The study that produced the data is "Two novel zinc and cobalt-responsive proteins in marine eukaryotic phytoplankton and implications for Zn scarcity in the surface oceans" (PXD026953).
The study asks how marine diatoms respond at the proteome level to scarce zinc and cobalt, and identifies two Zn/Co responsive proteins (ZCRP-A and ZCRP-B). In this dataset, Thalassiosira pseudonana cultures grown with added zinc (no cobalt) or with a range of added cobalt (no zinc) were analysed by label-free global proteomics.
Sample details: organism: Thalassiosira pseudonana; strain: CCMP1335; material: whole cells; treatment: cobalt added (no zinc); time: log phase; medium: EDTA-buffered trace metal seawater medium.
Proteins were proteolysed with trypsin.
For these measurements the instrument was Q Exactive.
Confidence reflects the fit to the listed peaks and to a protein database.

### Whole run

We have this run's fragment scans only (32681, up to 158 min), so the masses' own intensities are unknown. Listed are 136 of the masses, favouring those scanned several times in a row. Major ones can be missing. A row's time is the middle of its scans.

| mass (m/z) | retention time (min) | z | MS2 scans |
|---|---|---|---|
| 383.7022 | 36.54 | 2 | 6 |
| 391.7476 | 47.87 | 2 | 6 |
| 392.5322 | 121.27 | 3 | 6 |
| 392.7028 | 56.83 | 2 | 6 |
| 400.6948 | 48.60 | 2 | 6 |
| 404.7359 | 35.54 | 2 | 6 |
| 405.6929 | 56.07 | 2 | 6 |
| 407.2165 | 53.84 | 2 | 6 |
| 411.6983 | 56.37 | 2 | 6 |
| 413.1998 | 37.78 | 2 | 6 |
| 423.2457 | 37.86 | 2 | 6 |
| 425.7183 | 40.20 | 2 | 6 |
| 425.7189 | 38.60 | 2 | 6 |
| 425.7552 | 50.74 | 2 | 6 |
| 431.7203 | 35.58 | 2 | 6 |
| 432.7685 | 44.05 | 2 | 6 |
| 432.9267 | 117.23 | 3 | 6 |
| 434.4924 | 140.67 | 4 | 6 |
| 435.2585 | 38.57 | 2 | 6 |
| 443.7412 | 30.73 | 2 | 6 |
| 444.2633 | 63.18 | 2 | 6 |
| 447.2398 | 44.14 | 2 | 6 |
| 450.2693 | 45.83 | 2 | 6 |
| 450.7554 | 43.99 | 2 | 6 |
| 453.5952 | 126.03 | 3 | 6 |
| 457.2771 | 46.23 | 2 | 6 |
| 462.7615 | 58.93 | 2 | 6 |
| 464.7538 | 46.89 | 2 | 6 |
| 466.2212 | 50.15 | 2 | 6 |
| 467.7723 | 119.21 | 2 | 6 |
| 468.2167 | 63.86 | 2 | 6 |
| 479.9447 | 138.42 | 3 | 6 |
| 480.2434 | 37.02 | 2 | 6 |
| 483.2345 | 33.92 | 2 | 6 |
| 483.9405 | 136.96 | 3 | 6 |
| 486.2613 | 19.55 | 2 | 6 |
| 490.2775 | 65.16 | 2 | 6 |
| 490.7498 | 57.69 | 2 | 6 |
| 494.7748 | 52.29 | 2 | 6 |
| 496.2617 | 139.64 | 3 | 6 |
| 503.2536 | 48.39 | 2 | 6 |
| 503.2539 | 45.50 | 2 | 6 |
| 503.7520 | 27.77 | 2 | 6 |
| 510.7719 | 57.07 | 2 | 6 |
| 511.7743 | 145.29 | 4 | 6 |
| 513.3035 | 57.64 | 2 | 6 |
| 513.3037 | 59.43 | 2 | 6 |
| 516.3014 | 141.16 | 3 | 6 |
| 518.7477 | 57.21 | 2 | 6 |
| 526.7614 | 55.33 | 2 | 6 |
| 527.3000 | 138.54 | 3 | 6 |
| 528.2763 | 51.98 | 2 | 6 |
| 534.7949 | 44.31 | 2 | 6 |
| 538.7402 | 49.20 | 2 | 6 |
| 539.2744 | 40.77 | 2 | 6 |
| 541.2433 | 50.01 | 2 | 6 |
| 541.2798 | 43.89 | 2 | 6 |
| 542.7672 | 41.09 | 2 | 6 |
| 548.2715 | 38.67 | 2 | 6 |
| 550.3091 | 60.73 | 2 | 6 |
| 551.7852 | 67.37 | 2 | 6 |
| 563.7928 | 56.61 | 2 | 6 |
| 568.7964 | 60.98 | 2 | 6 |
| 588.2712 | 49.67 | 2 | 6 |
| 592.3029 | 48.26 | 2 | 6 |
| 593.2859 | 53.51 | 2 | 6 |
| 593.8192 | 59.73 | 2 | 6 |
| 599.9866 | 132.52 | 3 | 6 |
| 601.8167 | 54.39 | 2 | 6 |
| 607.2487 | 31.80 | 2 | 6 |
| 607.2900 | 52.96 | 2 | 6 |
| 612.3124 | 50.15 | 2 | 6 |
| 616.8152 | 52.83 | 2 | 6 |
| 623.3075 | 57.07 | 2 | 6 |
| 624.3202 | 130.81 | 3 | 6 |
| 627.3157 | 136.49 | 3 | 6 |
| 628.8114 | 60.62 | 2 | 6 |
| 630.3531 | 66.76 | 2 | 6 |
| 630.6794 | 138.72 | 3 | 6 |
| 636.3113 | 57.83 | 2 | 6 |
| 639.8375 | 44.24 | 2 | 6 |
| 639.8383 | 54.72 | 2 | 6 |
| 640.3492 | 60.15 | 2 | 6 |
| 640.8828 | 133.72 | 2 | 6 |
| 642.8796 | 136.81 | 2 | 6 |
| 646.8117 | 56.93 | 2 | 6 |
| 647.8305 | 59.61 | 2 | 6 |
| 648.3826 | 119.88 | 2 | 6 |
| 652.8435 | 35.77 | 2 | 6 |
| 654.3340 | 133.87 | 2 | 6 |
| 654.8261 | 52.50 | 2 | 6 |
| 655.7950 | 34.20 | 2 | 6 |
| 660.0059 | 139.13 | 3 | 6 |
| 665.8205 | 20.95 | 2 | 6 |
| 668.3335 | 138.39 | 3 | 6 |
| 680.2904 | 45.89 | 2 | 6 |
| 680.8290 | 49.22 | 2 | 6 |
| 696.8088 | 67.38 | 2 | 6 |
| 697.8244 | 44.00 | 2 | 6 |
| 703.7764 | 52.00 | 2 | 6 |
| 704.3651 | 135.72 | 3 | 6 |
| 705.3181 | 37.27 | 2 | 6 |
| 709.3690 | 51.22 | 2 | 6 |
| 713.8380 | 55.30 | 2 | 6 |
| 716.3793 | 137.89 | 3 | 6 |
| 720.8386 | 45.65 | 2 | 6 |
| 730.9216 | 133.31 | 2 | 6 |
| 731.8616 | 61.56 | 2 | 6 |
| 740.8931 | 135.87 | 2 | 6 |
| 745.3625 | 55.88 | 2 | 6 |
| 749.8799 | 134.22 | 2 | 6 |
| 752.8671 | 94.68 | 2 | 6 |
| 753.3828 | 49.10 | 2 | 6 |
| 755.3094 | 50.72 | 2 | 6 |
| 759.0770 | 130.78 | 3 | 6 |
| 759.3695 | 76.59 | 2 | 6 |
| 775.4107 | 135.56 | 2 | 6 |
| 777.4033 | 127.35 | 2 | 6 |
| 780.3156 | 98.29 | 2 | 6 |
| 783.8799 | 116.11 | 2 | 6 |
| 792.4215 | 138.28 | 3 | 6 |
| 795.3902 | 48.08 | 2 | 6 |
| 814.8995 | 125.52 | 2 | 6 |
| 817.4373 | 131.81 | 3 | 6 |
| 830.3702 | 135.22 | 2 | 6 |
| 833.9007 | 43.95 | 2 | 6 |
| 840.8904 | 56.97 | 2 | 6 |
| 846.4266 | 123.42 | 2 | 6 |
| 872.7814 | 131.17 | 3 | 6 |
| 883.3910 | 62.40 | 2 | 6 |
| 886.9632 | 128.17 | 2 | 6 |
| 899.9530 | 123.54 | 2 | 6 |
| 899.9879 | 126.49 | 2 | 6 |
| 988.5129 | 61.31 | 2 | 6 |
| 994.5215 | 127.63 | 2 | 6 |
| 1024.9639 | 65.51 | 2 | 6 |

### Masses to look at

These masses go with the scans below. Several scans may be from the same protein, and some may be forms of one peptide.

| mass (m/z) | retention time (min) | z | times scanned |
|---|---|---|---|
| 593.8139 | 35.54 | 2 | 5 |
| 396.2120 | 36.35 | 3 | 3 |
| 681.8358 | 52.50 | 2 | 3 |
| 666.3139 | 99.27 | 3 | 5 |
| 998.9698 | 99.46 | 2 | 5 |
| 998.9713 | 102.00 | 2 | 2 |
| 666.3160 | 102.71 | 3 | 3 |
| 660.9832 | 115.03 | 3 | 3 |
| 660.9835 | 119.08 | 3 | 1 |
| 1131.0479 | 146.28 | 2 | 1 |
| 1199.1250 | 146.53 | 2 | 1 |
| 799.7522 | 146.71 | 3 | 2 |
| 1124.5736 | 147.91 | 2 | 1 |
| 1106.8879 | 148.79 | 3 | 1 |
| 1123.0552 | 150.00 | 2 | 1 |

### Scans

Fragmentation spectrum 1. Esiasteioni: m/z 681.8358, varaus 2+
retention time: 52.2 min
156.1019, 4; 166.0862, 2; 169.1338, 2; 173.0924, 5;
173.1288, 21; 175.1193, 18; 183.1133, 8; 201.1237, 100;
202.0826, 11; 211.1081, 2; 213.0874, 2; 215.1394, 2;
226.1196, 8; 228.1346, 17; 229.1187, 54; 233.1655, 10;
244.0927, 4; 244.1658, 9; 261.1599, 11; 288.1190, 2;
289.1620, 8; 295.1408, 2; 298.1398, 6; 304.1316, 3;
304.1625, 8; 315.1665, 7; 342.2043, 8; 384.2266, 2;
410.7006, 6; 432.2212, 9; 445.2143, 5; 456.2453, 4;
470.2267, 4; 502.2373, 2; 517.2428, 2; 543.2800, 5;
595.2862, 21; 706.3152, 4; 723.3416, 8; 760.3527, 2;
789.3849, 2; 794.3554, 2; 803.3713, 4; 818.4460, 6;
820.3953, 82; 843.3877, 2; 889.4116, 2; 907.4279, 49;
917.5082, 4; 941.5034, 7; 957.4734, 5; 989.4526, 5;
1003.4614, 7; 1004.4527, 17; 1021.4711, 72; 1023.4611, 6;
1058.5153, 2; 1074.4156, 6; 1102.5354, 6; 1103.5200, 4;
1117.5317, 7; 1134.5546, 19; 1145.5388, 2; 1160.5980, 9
Rank 1: DIINSPQYQER - 99%
From: Solute-binding protein family 5 domain-containing protein (THAPSDRAFT_bd938, B8LEL7, Thalassiosira pseudonana)
Peak identities:
175.1193	y1+
304.1625	y2+
432.2212	y3+
595.2862	y4+
723.3416	y5+
820.3953	y6+
410.7006	y6++
907.4279	y7+
1021.4711	y8+
1134.5546	y9+
229.1187	b2+
342.2043	b3+
456.2453	b4+
543.2800	b5+
706.3152	y5-NH3+
803.3713	y6-NH3+
889.4116	y7-H2O+
445.2143	y7-H2O++
1003.4614	y8-H2O+
1004.4527	y8-NH3+
502.2373	y8-H2O++
1117.5317	y9-NH3+
211.1081	b2-H2O+
201.1237	a2+
202.0826	int NS
226.1196	int PQ
228.1346	int IN
315.1665	int INS
517.2428	int PQYQ

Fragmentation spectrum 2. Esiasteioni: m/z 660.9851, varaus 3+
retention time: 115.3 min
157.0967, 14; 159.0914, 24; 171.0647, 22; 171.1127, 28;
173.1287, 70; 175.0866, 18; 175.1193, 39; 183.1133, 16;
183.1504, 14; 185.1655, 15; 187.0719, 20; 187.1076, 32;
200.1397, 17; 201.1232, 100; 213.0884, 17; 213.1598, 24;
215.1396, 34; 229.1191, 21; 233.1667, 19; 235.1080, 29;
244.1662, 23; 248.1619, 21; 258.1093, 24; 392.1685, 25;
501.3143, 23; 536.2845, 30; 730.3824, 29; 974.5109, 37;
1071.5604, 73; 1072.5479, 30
Rank 1: M[Oxidation]MILNSGM[Oxidation]PPFNDINVR - 50% / MM[Oxidation]ILNSGM[Oxidation]PPFNDINVR - 35% / another sequence or form - 15%
From: Solute-binding protein family 5 domain-containing protein (THAPSDRAFT_bd938, B8LEL7, Thalassiosira pseudonana)
Peak identities (first sequence):
175.1193	y1+
501.3143	y4+
730.3824	y6+
974.5109	y8+
1071.5604	y9+
536.2845	y9++
392.1685	b3+

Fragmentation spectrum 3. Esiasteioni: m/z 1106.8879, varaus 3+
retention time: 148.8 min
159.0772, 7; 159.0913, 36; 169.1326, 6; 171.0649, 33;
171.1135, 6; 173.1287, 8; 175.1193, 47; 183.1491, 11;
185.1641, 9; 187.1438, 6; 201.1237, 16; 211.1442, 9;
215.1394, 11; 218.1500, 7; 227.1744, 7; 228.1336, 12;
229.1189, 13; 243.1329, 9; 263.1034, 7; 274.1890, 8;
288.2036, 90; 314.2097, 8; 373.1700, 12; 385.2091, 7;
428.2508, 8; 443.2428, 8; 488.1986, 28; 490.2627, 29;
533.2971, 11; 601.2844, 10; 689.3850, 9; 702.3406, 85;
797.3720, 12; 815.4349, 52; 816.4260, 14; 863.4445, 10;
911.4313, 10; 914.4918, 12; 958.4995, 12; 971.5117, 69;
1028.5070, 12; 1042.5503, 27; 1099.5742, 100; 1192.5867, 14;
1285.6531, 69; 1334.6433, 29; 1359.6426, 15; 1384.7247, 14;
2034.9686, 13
Rank 1: FDTSDEVKDALLSGDIDLVWGAGVLPDSDIR - 99%
From: Solute-binding protein family 5 domain-containing protein (THAPSDRAFT_bd938, B8LEL7, Thalassiosira pseudonana)
Peak identities:
175.1193	y1+
288.2036	y2+
490.2627	y4+
702.3406	y6+
815.4349	y7+
914.4918	y8+
971.5117	y9+
1042.5503	y10+
1099.5742	y11+
1285.6531	y12+
1384.7247	y13+
263.1034	b2+
1334.6433	b12+
797.3720	b15++
911.4313	b17++
173.1287	int LS-CO
183.1491	int LP-CO
201.1237	int LS
211.1442	int LP
227.1744	int LL
228.1336	int AGV
229.1189	int EV
314.2097	int LLS
373.1700	int LSGD
428.2508	int KDAL
159.0913	immonium W

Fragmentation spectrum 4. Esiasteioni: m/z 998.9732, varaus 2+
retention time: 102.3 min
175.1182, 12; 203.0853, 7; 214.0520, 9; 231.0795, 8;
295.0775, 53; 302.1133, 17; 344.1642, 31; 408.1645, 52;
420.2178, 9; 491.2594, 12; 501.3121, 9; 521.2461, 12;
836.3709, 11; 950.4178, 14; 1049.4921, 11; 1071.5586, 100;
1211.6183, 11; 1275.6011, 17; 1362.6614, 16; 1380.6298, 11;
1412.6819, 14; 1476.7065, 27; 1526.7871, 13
Rank 1: M[Dioxidation]MILNSGM[Oxidation]PPFNDINVR - 50% / MM[Dioxidation]ILNSGM[Oxidation]PPFNDINVR - 40%
From: Solute-binding protein family 5 domain-containing protein (THAPSDRAFT_bd938, B8LEL7, Thalassiosira pseudonana)
Peak identities (first sequence):
175.1182	y1+
501.3121	y4+
1071.5586	y9+
1275.6011	y11+
1362.6614	y12+
1476.7065	y13+
295.0775	b2+
408.1645	b3+
521.2461	b4+
1211.6183	y11-CH4SO+

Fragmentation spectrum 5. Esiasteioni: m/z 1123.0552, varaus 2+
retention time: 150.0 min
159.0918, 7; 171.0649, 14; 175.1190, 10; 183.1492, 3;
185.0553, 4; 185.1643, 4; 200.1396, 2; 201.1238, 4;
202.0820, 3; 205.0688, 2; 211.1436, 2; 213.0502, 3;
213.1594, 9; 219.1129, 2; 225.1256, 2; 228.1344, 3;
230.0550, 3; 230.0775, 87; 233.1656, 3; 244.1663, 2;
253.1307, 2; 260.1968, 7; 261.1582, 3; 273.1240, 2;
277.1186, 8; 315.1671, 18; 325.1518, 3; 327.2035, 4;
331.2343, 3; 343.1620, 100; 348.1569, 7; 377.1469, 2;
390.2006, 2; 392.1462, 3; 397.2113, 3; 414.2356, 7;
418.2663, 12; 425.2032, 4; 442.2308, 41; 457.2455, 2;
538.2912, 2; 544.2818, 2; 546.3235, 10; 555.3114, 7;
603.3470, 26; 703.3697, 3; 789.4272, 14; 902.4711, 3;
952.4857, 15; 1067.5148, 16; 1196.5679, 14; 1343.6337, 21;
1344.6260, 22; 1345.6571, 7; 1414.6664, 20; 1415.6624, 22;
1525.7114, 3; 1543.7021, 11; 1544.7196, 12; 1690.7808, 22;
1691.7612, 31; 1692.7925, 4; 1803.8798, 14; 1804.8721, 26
Rank 1: DNLVIFEAFEDYWGGASAIK - 90%
From: Solute-binding protein family 5 domain-containing protein (THAPSDRAFT_bd938, B8LEL7, Thalassiosira pseudonana)
Peak identities:
260.1968	y2+
331.2343	y3+
418.2663	y4+
546.3235	y6+
603.3470	y7+
789.4272	y8+
952.4857	y9+
1067.5148	y10+
1196.5679	y11+
1343.6337	y12+
1414.6664	y13+
1543.7021	y14+
1690.7808	y15+
1803.8798	y16+
230.0775	b2+
343.1620	b3+
442.2308	b4+
555.3114	b5+
902.4711	b8+
1525.7114	y14-H2O+
213.0502	b2-NH3+
325.1518	b3-H2O+
425.2032	b4-NH3+
538.2912	b5-NH3+
202.0820	a2+
315.1671	a3+
414.2356	a4+
185.1643	int LV-CO
200.1396	int NL-CO
213.1594	int LV
219.1129	int AF
228.1344	int NL
233.1656	int IF-CO
261.1582	int IF
277.1186	int FE
327.2035	int NLV
348.1569	int FEA
390.2006	int IFE
392.1462	int FED
159.0918	immonium W
1344.6260	y12+ iso1
1415.6624	y13+ iso1
1804.8721	y16+ iso1

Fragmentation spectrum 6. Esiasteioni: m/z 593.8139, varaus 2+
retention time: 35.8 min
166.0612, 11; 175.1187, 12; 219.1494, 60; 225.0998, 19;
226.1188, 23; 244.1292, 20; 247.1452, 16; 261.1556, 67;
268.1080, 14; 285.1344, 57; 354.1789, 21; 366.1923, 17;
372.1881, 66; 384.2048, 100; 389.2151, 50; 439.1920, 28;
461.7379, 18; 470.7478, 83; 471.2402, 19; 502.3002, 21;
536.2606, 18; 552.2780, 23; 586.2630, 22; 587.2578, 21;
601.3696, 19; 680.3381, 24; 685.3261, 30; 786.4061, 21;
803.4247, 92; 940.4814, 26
Rank 1: VFHSDVIQNK - 99%
From: Solute-binding protein family 5 domain-containing protein (THAPSDRAFT_bd938, B8LEL7, Thalassiosira pseudonana)
Peak identities:
261.1556	y2+
389.2151	y3+
502.3002	y4+
601.3696	y5+
803.4247	y7+
940.4814	y8+
470.7478	y8++
247.1452	b2+
384.2048	b3+
471.2402	b4+
586.2630	b5+
685.3261	b6+
244.1292	y2-NH3+
372.1881	y3-NH3+
786.4061	y7-NH3+
461.7379	y8-H2O++
366.1923	b3-H2O+
219.1494	a2+
225.0998	int HS
285.1344	int FH
439.1920	int HSDV

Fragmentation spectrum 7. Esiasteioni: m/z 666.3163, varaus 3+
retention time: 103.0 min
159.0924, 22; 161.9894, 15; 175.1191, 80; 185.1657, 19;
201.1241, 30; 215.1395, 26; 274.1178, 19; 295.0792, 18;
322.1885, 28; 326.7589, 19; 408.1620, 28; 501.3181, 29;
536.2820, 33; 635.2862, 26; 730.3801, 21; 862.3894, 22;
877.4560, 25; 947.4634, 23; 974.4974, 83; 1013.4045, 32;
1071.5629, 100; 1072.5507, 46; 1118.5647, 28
Rank 1: M[Dioxidation]MILNSGM[Oxidation]PPFNDINVR - 60% / MM[Dioxidation]ILNSGM[Oxidation]PPFNDINVR - 30%
From: Solute-binding protein family 5 domain-containing protein (THAPSDRAFT_bd938, B8LEL7, Thalassiosira pseudonana)
Peak identities (first sequence):
175.1191	y1+
501.3181	y4+
730.3801	y6+
877.4560	y7+
974.4974	y8+
1071.5629	y9+
536.2820	y9++
295.0792	b2+
408.1620	b3+
635.2862	b5+

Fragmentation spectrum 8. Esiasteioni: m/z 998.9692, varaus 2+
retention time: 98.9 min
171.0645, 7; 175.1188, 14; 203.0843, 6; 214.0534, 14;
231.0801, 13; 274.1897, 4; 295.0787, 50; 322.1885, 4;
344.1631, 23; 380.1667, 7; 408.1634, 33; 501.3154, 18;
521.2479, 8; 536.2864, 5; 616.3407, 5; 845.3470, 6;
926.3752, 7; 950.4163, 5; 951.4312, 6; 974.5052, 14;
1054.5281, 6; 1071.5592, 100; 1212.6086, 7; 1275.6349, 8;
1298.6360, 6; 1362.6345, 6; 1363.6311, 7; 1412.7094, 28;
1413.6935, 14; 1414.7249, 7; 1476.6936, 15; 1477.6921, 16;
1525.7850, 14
Rank 1: MM[Dioxidation]ILNSGM[Oxidation]PPFNDINVR - 50% / M[Dioxidation]MILNSGM[Oxidation]PPFNDINVR - 40%
From: Solute-binding protein family 5 domain-containing protein (THAPSDRAFT_bd938, B8LEL7, Thalassiosira pseudonana)
Peak identities (first sequence):
175.1188	y1+
274.1897	y2+
501.3154	y4+
616.3407	y5+
974.5052	y8+
1071.5592	y9+
536.2864	y9++
1275.6349	y11+
1362.6345	y12+
1476.6936	y13+
295.0787	b2+
408.1634	b3+
521.2479	b4+
926.3752	b8+
1054.5281	y9-NH3+
1525.7850	y14-CH4SO+
380.1667	a3+
1363.6311	y12+ iso1
1477.6921	y13+ iso1

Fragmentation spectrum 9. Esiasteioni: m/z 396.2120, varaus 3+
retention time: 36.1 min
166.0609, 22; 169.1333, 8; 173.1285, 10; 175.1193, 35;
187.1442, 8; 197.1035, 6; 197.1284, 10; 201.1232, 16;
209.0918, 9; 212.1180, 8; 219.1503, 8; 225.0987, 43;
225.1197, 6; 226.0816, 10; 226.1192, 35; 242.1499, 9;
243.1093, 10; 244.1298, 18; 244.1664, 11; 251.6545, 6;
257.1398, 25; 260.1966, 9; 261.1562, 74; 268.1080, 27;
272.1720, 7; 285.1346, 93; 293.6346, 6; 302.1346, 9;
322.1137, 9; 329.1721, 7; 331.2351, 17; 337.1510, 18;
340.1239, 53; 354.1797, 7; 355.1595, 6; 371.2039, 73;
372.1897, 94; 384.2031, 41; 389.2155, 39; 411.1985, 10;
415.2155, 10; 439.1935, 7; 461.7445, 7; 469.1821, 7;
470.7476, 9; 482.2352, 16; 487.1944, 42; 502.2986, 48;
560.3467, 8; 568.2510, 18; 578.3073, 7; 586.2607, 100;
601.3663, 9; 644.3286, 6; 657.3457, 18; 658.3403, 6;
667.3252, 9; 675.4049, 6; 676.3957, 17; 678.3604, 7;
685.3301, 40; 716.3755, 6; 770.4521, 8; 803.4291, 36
Same neutral mass as scan 6, in a different charge state and at about the same time. The peaks in common include scan 6's b5+, b6+, y2+, y3+, y4+, y5+, y7+ and y8++.
Rank 1: VFHSDVIQNK - 99%
From: Solute-binding protein family 5 domain-containing protein (THAPSDRAFT_bd938, B8LEL7, Thalassiosira pseudonana)
Peak identities:
261.1562	y2+
389.2155	y3+
502.2986	y4+
251.6545	y4++
601.3663	y5+
803.4291	y7+
470.7476	y8++
384.2031	b3+
586.2607	b5+
293.6346	b5++
685.3301	b6+
244.1298	y2-NH3+
371.2039	y3-H2O+
372.1897	y3-NH3+
461.7445	y8-H2O++
568.2510	b5-H2O+
667.3252	b6-H2O+
219.1503	a2+
197.1035	int HS-CO
225.0987	int HS
242.1499	int IQ
243.1093	int QN
257.1398	int FH-CO
285.1346	int FH
302.1346	int SDV
322.1137	int HSD-H2O
340.1239	int HSD
415.2155	int SDVI
439.1935	int HSDV
487.1944	int FHSD

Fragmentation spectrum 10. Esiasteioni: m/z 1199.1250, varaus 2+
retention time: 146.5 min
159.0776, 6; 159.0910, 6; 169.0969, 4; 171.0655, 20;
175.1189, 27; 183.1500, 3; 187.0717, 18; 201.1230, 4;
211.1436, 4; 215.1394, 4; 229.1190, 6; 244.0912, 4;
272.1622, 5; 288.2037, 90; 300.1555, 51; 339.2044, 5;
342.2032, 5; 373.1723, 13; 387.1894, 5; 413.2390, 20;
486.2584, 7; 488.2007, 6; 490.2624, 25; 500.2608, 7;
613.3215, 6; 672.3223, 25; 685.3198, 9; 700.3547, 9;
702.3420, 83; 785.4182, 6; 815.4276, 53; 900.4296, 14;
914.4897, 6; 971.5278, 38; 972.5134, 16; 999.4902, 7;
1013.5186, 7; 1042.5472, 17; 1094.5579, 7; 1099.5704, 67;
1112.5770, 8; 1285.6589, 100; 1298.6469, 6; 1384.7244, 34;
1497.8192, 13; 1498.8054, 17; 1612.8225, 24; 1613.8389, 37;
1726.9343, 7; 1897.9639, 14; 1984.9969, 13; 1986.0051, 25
Relative to scan 3, the neutral mass is about 921.41 Da lighter. Recurring here: scan 3's y6+, y7+, y8+, y9+, y10+, y11+, y12+ and y13+. Shifted by that mass: that scan's b12+ to 413.2390 (b4+ here).
Rank 1: DALLSGDIDLVWGAGVLPDSDIR - 99%
From: Solute-binding protein family 5 domain-containing protein (THAPSDRAFT_bd938, B8LEL7, Thalassiosira pseudonana)
Peak identities:
175.1189	y1+
288.2037	y2+
490.2624	y4+
702.3420	y6+
815.4276	y7+
914.4897	y8+
971.5278	y9+
1042.5472	y10+
1099.5704	y11+
1285.6589	y12+
1384.7244	y13+
1497.8192	y14+
1612.8225	y15+
1897.9639	y18+
1984.9969	y19+
187.0717	b2+
300.1555	b3+
413.2390	b4+
672.3223	b7+
900.4296	b9+
1013.5186	b10+
1112.5770	b11+
1298.6469	b12+
685.3198	y6-NH3+
1094.5579	b11-H2O+
159.0776	a2+
272.1622	a3+
183.1500	int LP-CO
201.1230	int LS
211.1436	int LP
229.1190	int DI
342.2032	int IDL
373.1723	int LSGD
159.0910	immonium W
1613.8389	y15+ iso1
1986.0051	y19+ iso1

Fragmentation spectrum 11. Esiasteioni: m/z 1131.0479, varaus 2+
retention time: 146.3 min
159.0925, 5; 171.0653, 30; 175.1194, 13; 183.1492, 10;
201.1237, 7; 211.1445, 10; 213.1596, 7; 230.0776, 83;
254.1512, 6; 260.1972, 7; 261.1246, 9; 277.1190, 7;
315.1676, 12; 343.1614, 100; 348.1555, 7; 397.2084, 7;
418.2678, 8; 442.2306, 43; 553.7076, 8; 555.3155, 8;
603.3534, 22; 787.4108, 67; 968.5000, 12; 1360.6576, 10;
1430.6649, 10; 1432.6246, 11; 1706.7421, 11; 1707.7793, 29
Rank 1: DNLVIFEAFEDYW[Oxidation]GGASAIK - 40% / another sequence or form - 60%
From: Solute-binding protein family 5 domain-containing protein (THAPSDRAFT_bd938, B8LEL7, Thalassiosira pseudonana), if the peptide is right
Peak identities:
260.1972	y2+
418.2678	y4+
603.3534	y7+
1430.6649	y13+
230.0776	b2+
343.1614	b3+
442.2306	b4+
555.3155	b5+
787.4108	y8-H2O+
315.1676	a3+
213.1596	int LV
277.1190	int FE
348.1555	int FEA
159.0925	immonium W

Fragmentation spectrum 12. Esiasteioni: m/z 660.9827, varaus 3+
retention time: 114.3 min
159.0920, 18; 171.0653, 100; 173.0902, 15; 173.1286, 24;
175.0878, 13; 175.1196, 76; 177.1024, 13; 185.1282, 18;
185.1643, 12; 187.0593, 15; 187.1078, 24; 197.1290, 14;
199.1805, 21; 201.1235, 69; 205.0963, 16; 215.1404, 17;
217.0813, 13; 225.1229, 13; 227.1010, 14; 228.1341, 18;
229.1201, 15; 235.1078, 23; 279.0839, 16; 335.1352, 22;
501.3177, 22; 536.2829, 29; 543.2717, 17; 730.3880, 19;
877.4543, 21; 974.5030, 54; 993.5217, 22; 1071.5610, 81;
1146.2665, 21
Rank 1: MM[Oxidation]ILNSGM[Oxidation]PPFNDINVR - 45% / M[Oxidation]MILNSGM[Oxidation]PPFNDINVR - 40% / another sequence or form - 15%
From: Solute-binding protein family 5 domain-containing protein (THAPSDRAFT_bd938, B8LEL7, Thalassiosira pseudonana)
Peak identities (first sequence):
175.1196	y1+
501.3177	y4+
730.3880	y6+
877.4543	y7+
974.5030	y8+
1071.5610	y9+
536.2829	y9++
279.0839	b2+

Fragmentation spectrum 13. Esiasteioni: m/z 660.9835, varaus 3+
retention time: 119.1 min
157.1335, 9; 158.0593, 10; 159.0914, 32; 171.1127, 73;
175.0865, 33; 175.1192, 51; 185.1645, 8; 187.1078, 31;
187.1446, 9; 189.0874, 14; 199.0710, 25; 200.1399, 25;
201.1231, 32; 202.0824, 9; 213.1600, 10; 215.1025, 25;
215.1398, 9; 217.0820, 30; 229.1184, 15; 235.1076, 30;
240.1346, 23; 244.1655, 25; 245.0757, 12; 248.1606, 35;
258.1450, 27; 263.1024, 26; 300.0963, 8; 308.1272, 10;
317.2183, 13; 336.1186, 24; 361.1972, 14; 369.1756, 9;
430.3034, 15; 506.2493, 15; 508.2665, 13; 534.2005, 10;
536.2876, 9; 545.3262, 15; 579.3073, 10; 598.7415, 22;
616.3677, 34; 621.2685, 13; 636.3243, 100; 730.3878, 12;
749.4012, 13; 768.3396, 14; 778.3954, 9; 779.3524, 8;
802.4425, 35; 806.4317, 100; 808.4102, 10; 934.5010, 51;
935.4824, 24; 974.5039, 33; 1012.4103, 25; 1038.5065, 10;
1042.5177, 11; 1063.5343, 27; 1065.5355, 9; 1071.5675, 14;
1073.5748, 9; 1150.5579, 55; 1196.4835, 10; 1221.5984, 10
Rank 1: M[Oxidation]M[Oxidation]ILNSGMPPFNDINVR - 65% / MM[Oxidation]ILNSGM[Oxidation]PPFNDINVR - 20% / M[Oxidation]MILNSGM[Oxidation]PPFNDINVR - 10%
From: Solute-binding protein family 5 domain-containing protein (THAPSDRAFT_bd938, B8LEL7, Thalassiosira pseudonana)
Peak identities (first sequence):
175.1192	y1+
730.3878	y6+
974.5039	y8+
1071.5675	y9+
536.2876	y9++
779.3524	b7+
778.3954	y14-H2O++
Looks chimeric with: VASEQGIGAFWR (2+), giving b2+ 171.1127, b3+ 258.1450, y3+ 508.2665, y4+ 579.3073, y7+ 806.4317, y8+ 934.5010, y9+ 1063.5343

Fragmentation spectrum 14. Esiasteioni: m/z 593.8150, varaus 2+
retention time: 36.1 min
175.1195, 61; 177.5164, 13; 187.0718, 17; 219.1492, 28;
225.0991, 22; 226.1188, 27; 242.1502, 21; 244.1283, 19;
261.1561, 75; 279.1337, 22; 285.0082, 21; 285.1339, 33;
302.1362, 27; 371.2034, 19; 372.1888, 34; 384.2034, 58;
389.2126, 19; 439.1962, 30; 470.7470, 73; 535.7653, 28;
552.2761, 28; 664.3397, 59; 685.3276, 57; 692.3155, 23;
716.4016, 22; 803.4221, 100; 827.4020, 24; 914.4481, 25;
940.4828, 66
Same neutral mass as scan 9, in a different charge state and at about the same time. Recurring here: that scan's b3+, b6+, y2+, y3+, y7+ and y8++.
Rank 1: VFHSDVIQNK - 99%
From: Solute-binding protein family 5 domain-containing protein (THAPSDRAFT_bd938, B8LEL7, Thalassiosira pseudonana)
Peak identities:
261.1561	y2+
389.2126	y3+
716.4016	y6+
803.4221	y7+
940.4828	y8+
470.7470	y8++
384.2034	b3+
685.3276	b6+
244.1283	y2-NH3+
371.2034	y3-H2O+
372.1888	y3-NH3+
535.7653	y9-NH3++
219.1492	a2+
225.0991	int HS
242.1502	int IQ
285.1339	int FH
302.1362	int SDV
439.1962	int HSDV

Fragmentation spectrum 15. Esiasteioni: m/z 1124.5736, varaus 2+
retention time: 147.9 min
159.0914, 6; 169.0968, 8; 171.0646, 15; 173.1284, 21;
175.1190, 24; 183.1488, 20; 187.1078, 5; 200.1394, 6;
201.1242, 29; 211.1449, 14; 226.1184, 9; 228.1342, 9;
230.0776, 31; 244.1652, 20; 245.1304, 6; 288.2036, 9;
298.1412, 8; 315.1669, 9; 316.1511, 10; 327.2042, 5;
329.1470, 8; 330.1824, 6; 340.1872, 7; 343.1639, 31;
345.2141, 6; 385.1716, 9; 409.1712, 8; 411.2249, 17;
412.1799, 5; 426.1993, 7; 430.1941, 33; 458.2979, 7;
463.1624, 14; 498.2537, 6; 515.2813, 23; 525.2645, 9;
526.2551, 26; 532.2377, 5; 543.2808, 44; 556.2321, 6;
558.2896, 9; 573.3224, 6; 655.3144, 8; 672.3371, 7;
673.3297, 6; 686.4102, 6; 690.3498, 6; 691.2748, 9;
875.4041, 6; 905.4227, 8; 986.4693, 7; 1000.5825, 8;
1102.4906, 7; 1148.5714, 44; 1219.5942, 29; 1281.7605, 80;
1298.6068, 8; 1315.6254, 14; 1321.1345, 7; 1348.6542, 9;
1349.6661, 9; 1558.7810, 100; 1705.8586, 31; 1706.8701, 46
Rank 1: TVDNIFPLEAPFCDIDLTPK - 90%
From: Solute-binding protein family 5 domain-containing protein (THAPSDRAFT_bd938, B8LEL7, Thalassiosira pseudonana)
Peak identities:
244.1652	y2+
345.2141	y3+
458.2979	y4+
573.3224	y5+
686.4102	y6+
1148.5714	y10+
1219.5942	y11+
1348.6542	y12+
1558.7810	y14+
1705.8586	y15+
201.1242	b2+
316.1511	b3+
430.1941	b4+
543.2808	b5+
690.3498	b6+
327.2042	y3-H2O+
298.1412	b3-H2O+
412.1799	b4-H2O+
525.2645	b5-H2O+
526.2551	b5-NH3+
672.3371	b6-H2O+
673.3297	b6-NH3+
173.1284	a2+
515.2813	a5+
169.0968	int AP
183.1488	int PL-CO
200.1394	int NI-CO
211.1449	int PL
228.1342	int NI
230.0776	int DN
245.1304	int FP
329.1470	int VDN
340.1872	int PLE
343.1639	int DNI
411.2249	int PLEA
463.1624	int PFCD
691.2748	int PFCDID
1349.6661	y12+ iso1
1706.8701	y15+ iso1

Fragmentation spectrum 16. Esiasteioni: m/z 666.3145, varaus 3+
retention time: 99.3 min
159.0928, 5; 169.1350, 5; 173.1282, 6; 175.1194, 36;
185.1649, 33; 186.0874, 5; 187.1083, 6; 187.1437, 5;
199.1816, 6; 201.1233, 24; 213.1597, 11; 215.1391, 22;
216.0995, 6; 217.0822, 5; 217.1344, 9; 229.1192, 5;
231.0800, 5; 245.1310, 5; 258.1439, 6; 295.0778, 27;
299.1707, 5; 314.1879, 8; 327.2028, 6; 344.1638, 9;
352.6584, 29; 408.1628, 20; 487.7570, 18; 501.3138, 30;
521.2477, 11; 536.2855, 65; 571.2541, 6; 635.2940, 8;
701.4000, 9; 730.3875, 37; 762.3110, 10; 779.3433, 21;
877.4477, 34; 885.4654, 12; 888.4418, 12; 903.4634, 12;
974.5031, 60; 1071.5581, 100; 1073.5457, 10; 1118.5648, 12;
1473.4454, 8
Rank 1: M[Dioxidation]MILNSGM[Oxidation]PPFNDINVR - 65% / MM[Dioxidation]ILNSGM[Oxidation]PPFNDINVR - 25%
From: Solute-binding protein family 5 domain-containing protein (THAPSDRAFT_bd938, B8LEL7, Thalassiosira pseudonana)
Peak identities (first sequence):
175.1194	y1+
501.3138	y4+
730.3875	y6+
877.4477	y7+
974.5031	y8+
487.7570	y8++
1071.5581	y9+
536.2855	y9++
295.0778	b2+
408.1628	b3+
521.2477	b4+
635.2940	b5+
779.3433	b7+
762.3110	b7-NH3+
201.1233	int DI-CO
229.1192	int DI
245.1310	int MI
327.2028	int INV
571.2541	int PPFND

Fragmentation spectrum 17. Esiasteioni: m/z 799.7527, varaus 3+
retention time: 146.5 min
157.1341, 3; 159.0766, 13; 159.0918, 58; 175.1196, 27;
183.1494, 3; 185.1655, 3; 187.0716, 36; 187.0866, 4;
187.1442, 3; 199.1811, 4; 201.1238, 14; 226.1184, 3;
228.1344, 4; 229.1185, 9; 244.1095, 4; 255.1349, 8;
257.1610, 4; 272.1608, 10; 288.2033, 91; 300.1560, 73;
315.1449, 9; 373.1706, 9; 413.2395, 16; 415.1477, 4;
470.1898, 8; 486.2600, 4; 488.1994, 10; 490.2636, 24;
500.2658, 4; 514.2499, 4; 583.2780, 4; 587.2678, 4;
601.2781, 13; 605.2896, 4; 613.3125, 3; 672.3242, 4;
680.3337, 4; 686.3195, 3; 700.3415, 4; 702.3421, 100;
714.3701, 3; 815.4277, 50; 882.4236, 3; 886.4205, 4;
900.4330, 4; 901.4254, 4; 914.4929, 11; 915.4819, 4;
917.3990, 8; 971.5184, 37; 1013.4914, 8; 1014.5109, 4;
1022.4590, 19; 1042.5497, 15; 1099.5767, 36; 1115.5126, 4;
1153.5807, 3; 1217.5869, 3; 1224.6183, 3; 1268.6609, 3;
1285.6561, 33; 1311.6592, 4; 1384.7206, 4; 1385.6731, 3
Same neutral mass as scan 10, at another charge and at about the same time. Recurring here: scan 10's y6+, y7+, y8+, y9+, y10+, y11+, y12+ and y13+.
Rank 1: DALLSGDIDLVWGAGVLPDSDIR - 99%
From: Solute-binding protein family 5 domain-containing protein (THAPSDRAFT_bd938, B8LEL7, Thalassiosira pseudonana)
Peak identities:
175.1196	y1+
288.2033	y2+
490.2636	y4+
605.2896	y5+
702.3421	y6+
815.4277	y7+
914.4929	y8+
971.5184	y9+
486.2600	y9++
1042.5497	y10+
1099.5767	y11+
1285.6561	y12+
1384.7206	y13+
187.0716	b2+
300.1560	b3+
413.2395	b4+
672.3242	b7+
900.4330	b9+
882.4236	b9-H2O+
159.0766	a2+
272.1608	a3+
201.1238	int LS
228.1344	int AGV
229.1185	int DI
244.1095	int WG
315.1449	int WGA
373.1706	int LSGD
415.1477	int PDSD
159.0918	immonium W

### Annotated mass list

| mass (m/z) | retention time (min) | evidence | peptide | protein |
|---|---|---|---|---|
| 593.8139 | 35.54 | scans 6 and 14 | VFHSDVIQNK | Solute-binding protein family 5 domain-containing protein (B8LEL7) |
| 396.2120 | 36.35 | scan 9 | VFHSDVIQNK | Solute-binding protein family 5 domain-containing protein (B8LEL7) |
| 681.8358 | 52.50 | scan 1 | DIINSPQYQER | Solute-binding protein family 5 domain-containing protein (B8LEL7) |
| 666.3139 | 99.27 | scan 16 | M[Dioxidation]MILNSGM[Oxidation]PPFNDINVR (site uncertain) | Solute-binding protein family 5 domain-containing protein (B8LEL7) |
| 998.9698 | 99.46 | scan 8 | MM[Dioxidation]ILNSGM[Oxidation]PPFNDINVR (site uncertain) | Solute-binding protein family 5 domain-containing protein (B8LEL7) |
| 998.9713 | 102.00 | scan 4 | M[Dioxidation]MILNSGM[Oxidation]PPFNDINVR (site uncertain) | Solute-binding protein family 5 domain-containing protein (B8LEL7) |
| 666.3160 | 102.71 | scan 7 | M[Dioxidation]MILNSGM[Oxidation]PPFNDINVR (site uncertain) | Solute-binding protein family 5 domain-containing protein (B8LEL7) |
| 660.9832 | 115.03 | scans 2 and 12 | M[Oxidation]MILNSGM[Oxidation]PPFNDINVR (site uncertain) | Solute-binding protein family 5 domain-containing protein (B8LEL7) |
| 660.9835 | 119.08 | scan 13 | M[Oxidation]M[Oxidation]ILNSGMPPFNDINVR (site uncertain) | Solute-binding protein family 5 domain-containing protein (B8LEL7) |
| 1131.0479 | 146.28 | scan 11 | DNLVIFEAFEDYW[Oxidation]GGASAIK (only a guess) | Solute-binding protein family 5 domain-containing protein (B8LEL7), if the peptide is right |
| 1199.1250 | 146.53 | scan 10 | DALLSGDIDLVWGAGVLPDSDIR | Solute-binding protein family 5 domain-containing protein (B8LEL7) |
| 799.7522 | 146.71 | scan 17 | DALLSGDIDLVWGAGVLPDSDIR | Solute-binding protein family 5 domain-containing protein (B8LEL7) |
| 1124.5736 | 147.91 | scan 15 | TVDNIFPLEAPFCDIDLTPK | Solute-binding protein family 5 domain-containing protein (B8LEL7) |
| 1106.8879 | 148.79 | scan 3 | FDTSDEVKDALLSGDIDLVWGAGVLPDSDIR | Solute-binding protein family 5 domain-containing protein (B8LEL7) |
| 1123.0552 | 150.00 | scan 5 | DNLVIFEAFEDYWGGASAIK | Solute-binding protein family 5 domain-containing protein (B8LEL7) |

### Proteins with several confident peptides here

- Scans 1, 2, 3, 4, 5, 6, 7, 8, 9, 10, 12, 13, 14, 15, 16 and 17: 7 peptides of Solute-binding protein family 5 domain-containing protein (THAPSDRAFT_bd938, B8LEL7, Thalassiosira pseudonana). These scans cover residues 420-439, 446-487, 490-516 and 539-558 of its 624 residues. Scan 11 may belong here too.